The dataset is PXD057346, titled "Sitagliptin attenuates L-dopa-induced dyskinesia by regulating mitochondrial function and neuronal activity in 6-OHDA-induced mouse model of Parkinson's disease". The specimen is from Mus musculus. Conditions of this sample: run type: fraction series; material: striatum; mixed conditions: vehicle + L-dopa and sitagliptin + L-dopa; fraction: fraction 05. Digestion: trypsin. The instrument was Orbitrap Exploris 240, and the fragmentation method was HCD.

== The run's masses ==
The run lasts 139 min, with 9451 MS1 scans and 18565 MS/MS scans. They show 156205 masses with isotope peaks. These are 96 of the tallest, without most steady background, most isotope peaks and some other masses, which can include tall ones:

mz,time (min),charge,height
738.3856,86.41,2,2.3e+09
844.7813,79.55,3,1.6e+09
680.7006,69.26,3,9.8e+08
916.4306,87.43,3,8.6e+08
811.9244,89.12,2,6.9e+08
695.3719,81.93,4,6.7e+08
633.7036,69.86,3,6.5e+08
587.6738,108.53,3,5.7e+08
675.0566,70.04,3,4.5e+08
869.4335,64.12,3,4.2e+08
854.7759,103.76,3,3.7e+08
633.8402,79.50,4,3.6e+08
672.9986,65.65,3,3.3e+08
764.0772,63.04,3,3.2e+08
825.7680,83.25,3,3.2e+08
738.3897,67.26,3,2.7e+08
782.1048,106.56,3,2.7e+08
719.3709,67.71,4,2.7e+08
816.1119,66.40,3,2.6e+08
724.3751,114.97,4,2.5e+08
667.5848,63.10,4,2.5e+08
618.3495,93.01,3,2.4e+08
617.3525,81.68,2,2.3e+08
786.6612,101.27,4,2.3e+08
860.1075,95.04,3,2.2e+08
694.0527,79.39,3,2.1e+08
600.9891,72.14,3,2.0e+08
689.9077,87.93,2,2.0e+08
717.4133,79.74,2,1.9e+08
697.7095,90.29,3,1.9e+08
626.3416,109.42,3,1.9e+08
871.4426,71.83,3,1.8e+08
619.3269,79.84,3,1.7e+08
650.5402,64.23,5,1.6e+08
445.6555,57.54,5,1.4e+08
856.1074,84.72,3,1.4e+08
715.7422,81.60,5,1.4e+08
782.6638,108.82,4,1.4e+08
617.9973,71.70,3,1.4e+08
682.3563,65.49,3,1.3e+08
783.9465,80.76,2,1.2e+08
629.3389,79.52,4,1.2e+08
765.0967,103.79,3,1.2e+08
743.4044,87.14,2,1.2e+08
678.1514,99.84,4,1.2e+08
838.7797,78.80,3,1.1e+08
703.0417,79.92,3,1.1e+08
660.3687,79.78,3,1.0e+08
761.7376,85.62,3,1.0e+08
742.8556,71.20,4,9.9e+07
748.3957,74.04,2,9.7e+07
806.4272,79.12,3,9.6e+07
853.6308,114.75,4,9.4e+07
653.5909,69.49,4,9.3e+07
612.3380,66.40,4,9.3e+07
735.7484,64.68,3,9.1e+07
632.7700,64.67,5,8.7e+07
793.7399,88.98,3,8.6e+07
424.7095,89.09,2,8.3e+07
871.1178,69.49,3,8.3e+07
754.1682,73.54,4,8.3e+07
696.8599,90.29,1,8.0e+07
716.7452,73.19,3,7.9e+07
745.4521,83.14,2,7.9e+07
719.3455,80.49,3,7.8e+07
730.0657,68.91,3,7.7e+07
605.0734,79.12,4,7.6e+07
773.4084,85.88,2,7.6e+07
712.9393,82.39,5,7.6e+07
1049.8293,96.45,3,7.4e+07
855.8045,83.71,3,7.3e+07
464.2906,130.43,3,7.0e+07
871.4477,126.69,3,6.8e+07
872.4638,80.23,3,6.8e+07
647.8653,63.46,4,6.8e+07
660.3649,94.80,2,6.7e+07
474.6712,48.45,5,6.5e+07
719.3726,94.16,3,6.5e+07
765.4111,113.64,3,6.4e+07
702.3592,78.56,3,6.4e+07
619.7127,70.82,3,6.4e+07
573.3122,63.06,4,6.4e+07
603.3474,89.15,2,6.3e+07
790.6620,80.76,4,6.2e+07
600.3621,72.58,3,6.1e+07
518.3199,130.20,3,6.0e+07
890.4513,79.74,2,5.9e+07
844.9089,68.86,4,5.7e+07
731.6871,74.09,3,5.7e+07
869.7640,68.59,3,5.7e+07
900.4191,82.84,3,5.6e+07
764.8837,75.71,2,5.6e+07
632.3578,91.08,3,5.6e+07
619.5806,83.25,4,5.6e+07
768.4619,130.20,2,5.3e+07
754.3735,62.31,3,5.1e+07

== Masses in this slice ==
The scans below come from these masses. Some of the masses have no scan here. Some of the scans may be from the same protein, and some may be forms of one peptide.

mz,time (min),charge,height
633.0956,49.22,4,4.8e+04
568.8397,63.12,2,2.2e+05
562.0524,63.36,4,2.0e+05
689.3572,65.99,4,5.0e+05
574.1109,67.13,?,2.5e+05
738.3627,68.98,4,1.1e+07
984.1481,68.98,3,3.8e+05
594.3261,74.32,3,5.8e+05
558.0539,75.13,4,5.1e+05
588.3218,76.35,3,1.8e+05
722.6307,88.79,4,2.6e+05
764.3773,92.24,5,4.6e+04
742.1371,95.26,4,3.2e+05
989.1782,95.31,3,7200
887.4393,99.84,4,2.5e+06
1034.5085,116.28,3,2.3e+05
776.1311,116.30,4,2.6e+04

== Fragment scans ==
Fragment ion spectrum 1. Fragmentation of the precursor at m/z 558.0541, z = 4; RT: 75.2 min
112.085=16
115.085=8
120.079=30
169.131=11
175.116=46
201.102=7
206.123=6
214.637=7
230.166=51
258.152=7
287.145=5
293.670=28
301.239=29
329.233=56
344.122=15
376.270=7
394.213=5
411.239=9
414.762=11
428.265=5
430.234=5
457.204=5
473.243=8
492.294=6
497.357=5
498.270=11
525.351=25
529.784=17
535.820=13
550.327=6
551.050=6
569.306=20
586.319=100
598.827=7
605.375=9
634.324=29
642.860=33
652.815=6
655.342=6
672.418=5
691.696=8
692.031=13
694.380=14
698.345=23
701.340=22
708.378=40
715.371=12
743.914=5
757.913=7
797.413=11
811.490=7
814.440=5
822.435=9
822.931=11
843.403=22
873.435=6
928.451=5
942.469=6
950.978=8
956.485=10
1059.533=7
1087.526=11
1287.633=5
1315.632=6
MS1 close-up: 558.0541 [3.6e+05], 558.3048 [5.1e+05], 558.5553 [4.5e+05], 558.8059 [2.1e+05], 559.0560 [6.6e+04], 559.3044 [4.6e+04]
Peaks accounted for:
175.116,y1 +R
428.265,y3 +PR
214.637,y3(2+)
258.152,y4(2+) +S
293.670,y5(2+) +A
715.371,y6 +E
814.440,y7 +V
473.243,y8(2+) +M
529.784,y9(2+) +L
652.815,y11(2+) +MD
701.340,y12(2+) +P
950.978,y16(2+)
634.324,y16(3+)
329.233,b1 +(tmt)-V
525.351,b3 +PV
672.418,b4 +F
414.762,b5(2+) +R
586.319,b8(2+) +PMD
642.860,b9(2+) +L
708.378,b10(2+) +M
757.913,b11(2+) +V
822.435,b12(2+) +E
411.239,y3-17
206.123,y3-17(2+)
498.270,y4-17
569.306,y5-17
698.345,y6-17
797.413,y7-17
928.451,y8-17
942.469,y16-17(2+)
811.490,b5-17
301.239,a1
497.357,a3
344.122,PMD internal
457.204,PMDL internal
112.085,imm. R-17
120.079,imm. F
230.166,tag ion
822.931,b12(2+) 13C
ID: (tmt)-VPVFRPMDLMVEASPRR (confidence 0.99)

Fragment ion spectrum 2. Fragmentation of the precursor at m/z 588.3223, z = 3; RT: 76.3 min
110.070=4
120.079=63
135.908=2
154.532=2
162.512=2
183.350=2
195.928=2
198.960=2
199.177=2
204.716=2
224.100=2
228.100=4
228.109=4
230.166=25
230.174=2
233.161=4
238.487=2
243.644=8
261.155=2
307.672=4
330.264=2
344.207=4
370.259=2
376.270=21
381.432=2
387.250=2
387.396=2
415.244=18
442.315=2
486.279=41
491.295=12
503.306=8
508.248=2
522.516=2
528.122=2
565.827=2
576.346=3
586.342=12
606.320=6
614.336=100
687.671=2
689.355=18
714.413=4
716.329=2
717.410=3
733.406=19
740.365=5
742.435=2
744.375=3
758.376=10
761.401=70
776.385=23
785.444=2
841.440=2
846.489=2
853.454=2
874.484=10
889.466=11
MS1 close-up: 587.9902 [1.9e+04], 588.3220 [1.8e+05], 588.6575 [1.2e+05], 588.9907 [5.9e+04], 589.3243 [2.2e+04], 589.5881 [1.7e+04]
Peaks accounted for:
376.270,y1 +K(tmt)
491.295,y2 +D
689.355,y4 +TN(-nh3)
776.385,y5 +S
889.466,y6 +L
344.207,b1 +(tmt)-N
415.244,b2 +A
486.279,b3 +A
614.336,b4 +Q
761.401,b5 +F
874.484,b6 +L
758.376,y5-18
744.375,b5-17
387.250,a2
586.342,a4
733.406,a5
846.489,a6
233.161,FL-28 internal
261.155,FL internal
120.079,imm. F
230.166,tag ion
ID: (tmt)-NAAQFLLSTN(-nh3)DK(tmt) (confidence 0.75)

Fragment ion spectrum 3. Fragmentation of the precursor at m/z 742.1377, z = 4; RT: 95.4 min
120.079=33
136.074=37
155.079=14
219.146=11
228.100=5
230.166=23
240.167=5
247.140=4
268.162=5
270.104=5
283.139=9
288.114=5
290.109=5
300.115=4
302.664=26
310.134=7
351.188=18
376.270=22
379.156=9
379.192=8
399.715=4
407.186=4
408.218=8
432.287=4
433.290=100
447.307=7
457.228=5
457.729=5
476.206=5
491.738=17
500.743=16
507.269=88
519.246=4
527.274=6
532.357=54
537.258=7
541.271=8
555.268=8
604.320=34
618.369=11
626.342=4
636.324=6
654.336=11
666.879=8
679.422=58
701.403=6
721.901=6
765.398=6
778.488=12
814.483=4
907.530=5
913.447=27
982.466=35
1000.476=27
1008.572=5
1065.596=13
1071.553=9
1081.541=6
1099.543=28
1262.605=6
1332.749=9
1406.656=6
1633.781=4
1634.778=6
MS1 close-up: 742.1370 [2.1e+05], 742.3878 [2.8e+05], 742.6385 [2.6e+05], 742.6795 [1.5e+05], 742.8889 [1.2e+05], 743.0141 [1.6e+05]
Peaks accounted for:
376.270,y1 +K(tmt)
433.290,y2 +G
532.357,y3 +V
679.422,y4 +F
778.488,y5 +V
907.530,y6 +E
1008.572,y7 +T
1065.596,y8 +G
1332.749,y11 +PGI
666.879,y11(2+)
507.269,b3 +(tmt)-YGG
604.320,b4 +P
913.447,b7 +PPD
1000.476,b8 +S
1099.543,b9 +V
1262.605,b10 +Y
1406.656,b12 +SG
1633.781,b14 +VQ
721.901,y12-18(2+)
982.466,b8-18
1081.541,b9-18
1071.553,a9
155.079,GP internal
219.146,VF-28 internal
247.140,VF internal
268.162,PGI internal
270.104,GTE-18 internal
288.114,GTE internal
300.115,PDS internal
310.134,PPD internal
407.186,PPPD internal
555.268,PGIGTE internal
120.079,imm. F
136.074,imm. Y
230.166,tag ion
1634.778,b14 13C
ID: (tmt)-YGGPPPDSVYSGVQPGIGTEVFVGK(tmt) (confidence 0.99)

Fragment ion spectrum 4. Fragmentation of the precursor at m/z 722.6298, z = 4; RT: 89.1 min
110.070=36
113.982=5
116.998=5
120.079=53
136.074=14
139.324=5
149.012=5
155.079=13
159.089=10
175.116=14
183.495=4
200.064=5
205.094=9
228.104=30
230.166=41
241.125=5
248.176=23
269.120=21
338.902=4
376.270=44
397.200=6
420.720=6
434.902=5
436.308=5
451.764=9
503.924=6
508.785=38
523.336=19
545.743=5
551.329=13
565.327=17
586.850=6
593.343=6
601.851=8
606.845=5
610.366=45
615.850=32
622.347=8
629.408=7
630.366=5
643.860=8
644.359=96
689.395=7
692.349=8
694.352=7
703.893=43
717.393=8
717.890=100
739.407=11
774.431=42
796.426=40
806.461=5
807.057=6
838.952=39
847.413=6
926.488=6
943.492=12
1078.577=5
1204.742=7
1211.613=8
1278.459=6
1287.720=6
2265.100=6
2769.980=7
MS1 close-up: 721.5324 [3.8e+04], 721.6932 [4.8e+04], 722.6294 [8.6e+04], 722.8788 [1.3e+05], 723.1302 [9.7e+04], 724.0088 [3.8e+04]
Peaks accounted for:
376.270,y1 +K(tmt)
523.336,y2 +F
610.366,y3 +S
739.407,y4 +E
796.426,y5 +G
943.492,y6 +F
1211.613,y9 +PGN
451.764,b4(2+)
508.785,b5(2+) +N
565.327,b6(2+) +L
615.850,b7(2+) +T
1287.720,b8 +G
644.359,b8(2+)
717.890,b9(2+) +F
774.431,b10(2+) +L
838.952,b11(2+) +E
593.343,y3-17
606.845,b7-18(2+)
155.079,PG internal
205.094,GF internal
269.120,PGN internal
397.200,LEPG internal
120.079,imm. F
230.166,tag ion
ID: (tmt)-GK(tmt)EENLTGFLEPGNFGESFK(tmt) (confidence 0.99)

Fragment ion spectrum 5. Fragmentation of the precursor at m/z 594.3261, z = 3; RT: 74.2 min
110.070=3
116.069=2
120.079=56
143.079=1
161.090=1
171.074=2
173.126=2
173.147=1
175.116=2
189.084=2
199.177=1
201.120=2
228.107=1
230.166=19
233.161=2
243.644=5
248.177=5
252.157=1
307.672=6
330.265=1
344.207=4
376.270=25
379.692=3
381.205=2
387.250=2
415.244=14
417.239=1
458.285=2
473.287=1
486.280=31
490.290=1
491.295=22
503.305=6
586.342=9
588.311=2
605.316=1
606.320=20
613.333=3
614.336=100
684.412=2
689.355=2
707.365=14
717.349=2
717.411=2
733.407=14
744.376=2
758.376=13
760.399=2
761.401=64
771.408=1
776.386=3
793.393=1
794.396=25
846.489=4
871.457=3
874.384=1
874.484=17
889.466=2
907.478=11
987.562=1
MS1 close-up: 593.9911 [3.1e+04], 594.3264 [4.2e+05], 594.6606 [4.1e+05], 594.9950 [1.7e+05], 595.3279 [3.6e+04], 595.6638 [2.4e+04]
Peaks accounted for:
376.270,y1 +K(tmt)
491.295,y2 +D
606.320,y3 +N(deam)
707.365,y4 +T
794.396,y5 +S
907.478,y6 +L
344.207,b1 +(tmt)-N
415.244,b2 +A
486.280,b3 +A
614.336,b4 +Q
761.401,b5 +F
874.484,b6 +L
987.562,b7 +L
473.287,y2-18
588.311,y3-18
689.355,y4-18
776.386,y5-18
889.466,y6-18
744.376,b5-17
387.250,a2
458.285,a3
586.342,a4
733.407,a5
846.489,a6
143.079,AA internal
161.090,ST-28 internal
171.074,ST-18 internal
173.126,LS-28 internal
189.084,ST internal
201.120,LS internal
120.079,imm. F
230.166,tag ion
ID: (tmt)-NAAQFLLSTN(deam)DK(tmt) (confidence 0.99)

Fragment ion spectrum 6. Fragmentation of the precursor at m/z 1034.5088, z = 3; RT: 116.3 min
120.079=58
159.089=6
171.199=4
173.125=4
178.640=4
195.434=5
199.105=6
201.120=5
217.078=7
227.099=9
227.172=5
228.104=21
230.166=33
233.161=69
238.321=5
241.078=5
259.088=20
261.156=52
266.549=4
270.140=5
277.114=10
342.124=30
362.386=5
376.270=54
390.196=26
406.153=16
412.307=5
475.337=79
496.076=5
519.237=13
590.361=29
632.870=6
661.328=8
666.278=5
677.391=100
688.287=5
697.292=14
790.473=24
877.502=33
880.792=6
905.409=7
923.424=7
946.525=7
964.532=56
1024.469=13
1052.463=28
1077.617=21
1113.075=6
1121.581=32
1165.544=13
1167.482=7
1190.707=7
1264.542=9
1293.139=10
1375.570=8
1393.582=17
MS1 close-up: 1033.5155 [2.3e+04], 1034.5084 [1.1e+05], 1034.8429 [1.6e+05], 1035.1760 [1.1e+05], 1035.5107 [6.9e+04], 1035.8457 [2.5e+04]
Peaks accounted for:
376.270,y1 +K(tmt)
475.337,y2 +V
590.361,y3 +D
677.391,y4 +S
790.473,y5 +I
877.502,y6 +S
964.532,y7 +S
1077.617,y8 +I
1190.707,y9 +I
1121.581,y18(2+)
261.156,b2 +LF
390.196,b3 +E
519.237,b4 +E
946.525,y7-18
1113.075,y18-17(2+)
233.161,a2
173.125,IS-28 internal
199.105,EP-28 internal
201.120,IS internal
217.078,SE internal
227.099,EP internal
227.172,II internal
241.078,EE-18 internal
259.088,EE internal
277.114,FE internal
342.124,PED internal
406.153,FEE internal
120.079,imm. F
230.166,tag ion
ID: LFEEPEDPSNRSFFSEIISSISDVK(tmt) (confidence 0.99)

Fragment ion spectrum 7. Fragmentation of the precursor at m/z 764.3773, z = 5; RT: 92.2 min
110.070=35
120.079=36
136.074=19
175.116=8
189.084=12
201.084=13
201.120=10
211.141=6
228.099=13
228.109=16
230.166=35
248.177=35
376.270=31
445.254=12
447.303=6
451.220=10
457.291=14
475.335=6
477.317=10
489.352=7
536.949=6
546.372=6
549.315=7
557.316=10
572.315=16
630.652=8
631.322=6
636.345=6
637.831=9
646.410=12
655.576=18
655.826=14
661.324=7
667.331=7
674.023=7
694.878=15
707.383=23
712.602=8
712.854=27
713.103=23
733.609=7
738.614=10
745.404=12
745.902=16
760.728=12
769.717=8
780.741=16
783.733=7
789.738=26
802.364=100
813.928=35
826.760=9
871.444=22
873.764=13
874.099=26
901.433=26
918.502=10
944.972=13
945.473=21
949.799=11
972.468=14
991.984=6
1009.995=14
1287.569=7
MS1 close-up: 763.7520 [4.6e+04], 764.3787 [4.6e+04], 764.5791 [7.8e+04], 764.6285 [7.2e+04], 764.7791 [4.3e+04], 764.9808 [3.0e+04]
Peaks accounted for:
175.116,y1 +R
646.410,y4 +K(tmt)GG
745.404,y13(2+)
813.928,y14(2+) +H
871.444,y15(2+) +N(deam)
944.972,y16(2+) +F
457.291,b3 +(tmt)-GAV
572.315,b4 +D
802.364,b6 +DD
901.433,b7 +V
972.468,b8 +A
1287.569,b11 +EAD
110.070,imm. H
120.079,imm. F
230.166,tag ion
745.902,y13(2+) 13C
945.473,y16(2+) 13C
ID: (tmt)-GAVDDDVAEADIISTVEFN(deam)HSGELLATGDK(tmt)GGR (confidence 0.40)

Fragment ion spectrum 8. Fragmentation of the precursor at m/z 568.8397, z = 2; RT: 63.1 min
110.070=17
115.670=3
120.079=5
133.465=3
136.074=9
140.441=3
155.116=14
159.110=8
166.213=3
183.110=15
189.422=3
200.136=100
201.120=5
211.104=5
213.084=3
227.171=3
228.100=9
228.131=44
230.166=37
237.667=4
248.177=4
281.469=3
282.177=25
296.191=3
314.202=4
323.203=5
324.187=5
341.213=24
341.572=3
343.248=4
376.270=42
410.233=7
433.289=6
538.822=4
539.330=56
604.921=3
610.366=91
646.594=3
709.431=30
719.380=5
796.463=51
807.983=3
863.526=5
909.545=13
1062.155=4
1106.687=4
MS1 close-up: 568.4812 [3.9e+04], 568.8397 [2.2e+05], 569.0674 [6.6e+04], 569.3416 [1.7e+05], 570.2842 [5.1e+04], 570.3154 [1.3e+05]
Peaks accounted for: none
ID: unknown

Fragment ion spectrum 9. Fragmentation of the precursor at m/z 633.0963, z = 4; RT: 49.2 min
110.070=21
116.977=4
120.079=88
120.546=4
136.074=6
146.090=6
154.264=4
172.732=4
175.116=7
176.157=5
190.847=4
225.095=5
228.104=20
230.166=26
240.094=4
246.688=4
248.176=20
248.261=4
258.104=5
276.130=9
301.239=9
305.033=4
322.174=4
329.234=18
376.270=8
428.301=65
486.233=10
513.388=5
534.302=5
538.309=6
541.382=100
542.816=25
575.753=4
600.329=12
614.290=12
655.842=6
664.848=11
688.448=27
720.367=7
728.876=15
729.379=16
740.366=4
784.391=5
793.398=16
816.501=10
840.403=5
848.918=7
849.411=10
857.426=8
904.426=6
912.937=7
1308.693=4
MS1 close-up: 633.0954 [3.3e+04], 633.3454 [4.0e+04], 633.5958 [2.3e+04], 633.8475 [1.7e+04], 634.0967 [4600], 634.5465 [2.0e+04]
Peaks accounted for:
175.116,y1 +R
486.233,y4 +SHS
614.290,y5 +Q
542.816,y7(2+) +K(tmt)I
600.329,y8(2+) +N(deam)
664.848,y9(2+) +E
728.876,y10(2+) +Q
793.398,y11(2+) +E
857.426,y12(2+) +Q
329.234,b1 +(tmt)-V
428.301,b2 +V
541.382,b3 +I
688.448,b4 +F
816.501,b5 +Q
534.302,y7-17(2+)
655.842,y9-18(2+)
720.367,y10-17(2+)
784.391,y11-18(2+)
848.918,y12-17(2+)
912.937,y13-17(2+)
301.239,a1
513.388,a3
225.095,SH internal
240.094,QE-18 internal
258.104,QE internal
276.130,FQ internal
110.070,imm. H
120.079,imm. F
230.166,tag ion
729.379,y10(2+) 13C
ID: (tmt)-VVIFQQEQEN(deam)K(tmt)IQSHSR (confidence 0.90)

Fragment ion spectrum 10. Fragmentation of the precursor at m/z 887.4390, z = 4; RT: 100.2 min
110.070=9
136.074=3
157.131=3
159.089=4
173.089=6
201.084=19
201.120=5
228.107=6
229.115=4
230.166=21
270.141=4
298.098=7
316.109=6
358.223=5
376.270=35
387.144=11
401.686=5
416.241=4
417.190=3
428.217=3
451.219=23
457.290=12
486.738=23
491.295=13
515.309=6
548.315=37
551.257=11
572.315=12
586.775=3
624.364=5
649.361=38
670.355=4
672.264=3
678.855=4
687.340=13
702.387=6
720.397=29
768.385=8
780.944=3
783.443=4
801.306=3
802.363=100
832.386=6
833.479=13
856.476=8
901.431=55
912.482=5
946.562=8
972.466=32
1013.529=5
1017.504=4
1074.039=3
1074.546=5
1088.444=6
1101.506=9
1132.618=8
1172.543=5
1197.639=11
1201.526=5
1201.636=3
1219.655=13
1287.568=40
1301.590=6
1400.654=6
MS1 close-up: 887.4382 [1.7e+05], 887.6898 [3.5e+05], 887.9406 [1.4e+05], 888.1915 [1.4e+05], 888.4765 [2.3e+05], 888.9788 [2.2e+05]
Peaks accounted for:
376.270,y1 +K(tmt)
491.295,y2 +D
548.315,y3 +G
649.361,y4 +T
720.397,y5 +A
833.479,y6 +L
946.562,y7 +L
1132.618,y9 +GE
1219.655,y10 +S
678.855,y11(2+) +H
1017.504,y17(2+)
1074.039,y18(2+) +I
358.223,b2 +(tmt)-GA
457.290,b3 +V
572.315,b4 +D
687.340,b5 +D
802.363,b6 +D
901.431,b7 +V
972.466,b8 +A
1101.506,b9 +E
1172.543,b10 +A
1287.568,b11 +D
1400.654,b12 +I
702.387,y5-18
1201.636,y10-18
173.089,AT internal
201.084,AE internal
201.120,IS internal
229.115,DI internal
298.098,EAD-18 internal
316.109,EAD internal
387.144,AEAD internal
417.190,STVE internal
110.070,imm. H
230.166,tag ion
1074.546,y18(2+) 13C
ID: (tmt)-GAVDDDVAEADIISTVEFNHSGELLATGDK(tmt) (confidence 0.99)

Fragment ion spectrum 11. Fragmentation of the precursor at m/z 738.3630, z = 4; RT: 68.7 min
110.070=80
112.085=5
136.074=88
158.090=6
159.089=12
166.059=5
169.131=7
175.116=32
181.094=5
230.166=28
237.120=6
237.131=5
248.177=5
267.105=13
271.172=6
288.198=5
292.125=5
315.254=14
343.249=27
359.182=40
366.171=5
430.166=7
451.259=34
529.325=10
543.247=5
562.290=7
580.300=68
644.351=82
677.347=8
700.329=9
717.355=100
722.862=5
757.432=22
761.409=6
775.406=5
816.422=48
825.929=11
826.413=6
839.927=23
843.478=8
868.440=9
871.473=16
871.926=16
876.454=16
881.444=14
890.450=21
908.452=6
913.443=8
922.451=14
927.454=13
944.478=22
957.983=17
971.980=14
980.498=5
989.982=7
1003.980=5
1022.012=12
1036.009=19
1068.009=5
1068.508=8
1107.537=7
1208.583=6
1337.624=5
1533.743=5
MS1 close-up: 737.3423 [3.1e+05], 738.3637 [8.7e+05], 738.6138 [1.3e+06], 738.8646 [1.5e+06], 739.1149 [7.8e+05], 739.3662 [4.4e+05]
Peaks accounted for:
175.116,y1 +R
288.198,y2 +L
451.259,y3 +Y
580.300,y4 +E
717.355,y5 +H
359.182,y5(2+)
816.422,y6 +V
944.478,y7 +Q
1107.537,y8 +Y
1208.583,y9 +T
1337.624,y10 +E
1533.743,y12 +PV
343.249,b1 +(tmt)-I
529.325,b2 +W
644.351,b3 +D
757.432,b4 +L
871.473,b5 +N
871.926,b12(2+)
922.451,b13(2+) +T
1003.980,b14(2+) +Y
1068.009,b15(2+) +Q
158.090,y1-17
271.172,y2-17
562.290,y4-18
700.329,y5-17
927.454,y7-17
913.443,b13-18(2+)
315.254,a1
843.478,a5
237.131,VH internal
267.105,HE internal
292.125,YQ internal
366.171,VHE internal
430.166,HEY internal
543.247,HEYL internal
110.070,imm. H
112.085,imm. R-17
136.074,imm. Y
159.089,imm. W
230.166,tag ion
1068.508,b15(2+) 13C
ID: (tmt)-IWDLNM(ox)ENRPVETYQVHEYLR (confidence 0.99)

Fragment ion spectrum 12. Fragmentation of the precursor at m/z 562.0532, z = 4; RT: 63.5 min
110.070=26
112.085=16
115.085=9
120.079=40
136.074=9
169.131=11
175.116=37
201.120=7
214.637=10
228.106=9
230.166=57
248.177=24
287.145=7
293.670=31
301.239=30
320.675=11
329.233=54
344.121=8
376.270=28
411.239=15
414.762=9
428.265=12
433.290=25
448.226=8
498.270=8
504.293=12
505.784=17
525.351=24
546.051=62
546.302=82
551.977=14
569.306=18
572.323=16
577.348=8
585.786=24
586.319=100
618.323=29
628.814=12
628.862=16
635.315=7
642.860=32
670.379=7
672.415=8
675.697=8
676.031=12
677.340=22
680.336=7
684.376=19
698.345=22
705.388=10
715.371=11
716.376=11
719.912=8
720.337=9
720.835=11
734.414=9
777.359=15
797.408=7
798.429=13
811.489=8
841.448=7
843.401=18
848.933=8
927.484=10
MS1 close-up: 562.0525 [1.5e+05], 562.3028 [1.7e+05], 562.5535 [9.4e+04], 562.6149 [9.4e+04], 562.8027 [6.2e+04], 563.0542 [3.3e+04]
Compared with scan 1, this peptide measures about 16.00 Da heavier. Shared peaks include scan 1's b5(2+), b8(2+), b9(2+), y1, y3, y3(2+), y5(2+) and y6. Shifted by that mass, divided by the ion's charge: that scan's b10(2+) to 716.376.
Peaks accounted for:
175.116,y1 +R
428.265,y3 +PR
214.637,y3(2+)
293.670,y5(2+) +AS
715.371,y6 +E
329.233,b1 +(tmt)-V
525.351,b3 +PV
672.415,b4 +F
414.762,b5(2+) +R
586.319,b8(2+) +PMD
642.860,b9(2+) +L
716.376,b10(2+) +M(ox)
411.239,y3-17
498.270,y4-17
569.306,y5-17
698.345,y6-17
797.408,y7-17
811.489,b5-17
301.239,a1
546.051,precursor-64(4+)
344.121,PMD internal
112.085,imm. R-17
120.079,imm. F
230.166,tag ion
546.302,precursor-64(4+) 13C
ID: (tmt)-VPVFRPMDLM(ox)VEASPRR (confidence 0.98)

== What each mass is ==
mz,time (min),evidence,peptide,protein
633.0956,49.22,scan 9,(tmt)-VVIFQQEQEN(deam)K(tmt)IQSHSR,Ppp2r2a
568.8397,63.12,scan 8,unknown,-
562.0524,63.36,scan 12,(tmt)-VPVFRPMDLM(ox)VEASPRR,Ppp2r2a
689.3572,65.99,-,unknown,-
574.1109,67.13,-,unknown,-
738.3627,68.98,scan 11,(tmt)-IWDLNM(ox)ENRPVETYQVHEYLR,Ppp2r2a
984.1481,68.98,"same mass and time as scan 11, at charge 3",(tmt)-IWDLNM(ox)ENRPVETYQVHEYLR,Ppp2r2a
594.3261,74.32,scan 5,(tmt)-NAAQFLLSTN(deam)DK(tmt),Ppp2r2a
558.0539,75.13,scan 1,(tmt)-VPVFRPMDLMVEASPRR,Ppp2r2a
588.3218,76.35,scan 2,(tmt)-NAAQFLLSTN(-nh3)DK(tmt) (uncertain),"Ppp2r2a, if the peptide is right"
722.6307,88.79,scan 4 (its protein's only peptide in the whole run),(tmt)-GK(tmt)EENLTGFLEPGNFGESFK(tmt),Rbl2 (rests on one peptide)
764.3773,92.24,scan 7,(tmt)-GAVDDDVAEADIISTVEFN(deam)HSGELLATGDK(tmt)GGR (only a guess),"Ppp2r2a, if the peptide is right"
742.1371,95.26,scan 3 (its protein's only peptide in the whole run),(tmt)-YGGPPPDSVYSGVQPGIGTEVFVGK(tmt),Hnrnpr (rests on one peptide)
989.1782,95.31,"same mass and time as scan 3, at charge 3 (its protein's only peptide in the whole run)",(tmt)-YGGPPPDSVYSGVQPGIGTEVFVGK(tmt),Hnrnpr (rests on one peptide)
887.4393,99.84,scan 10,(tmt)-GAVDDDVAEADIISTVEFNHSGELLATGDK(tmt),Ppp2r2a
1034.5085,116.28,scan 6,LFEEPEDPSNRSFFSEIISSISDVK(tmt),Ppp2r2a
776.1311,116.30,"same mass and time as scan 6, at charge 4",LFEEPEDPSNRSFFSEIISSISDVK(tmt),Ppp2r2a

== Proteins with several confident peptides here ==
- Scans 1, 5, 6, 9, 10, 11 and 12: 6 peptides of Serine/threonine-protein phosphatase 2A 55 kDa regulatory subunit B alpha isoform (Ppp2r2a, Q6P1F6). These scans cover residues 19-48, 52-68, 106-117, 154-170, 268-292 and 310-330 of its 447 residues. Scans 2 and 7 may belong here too.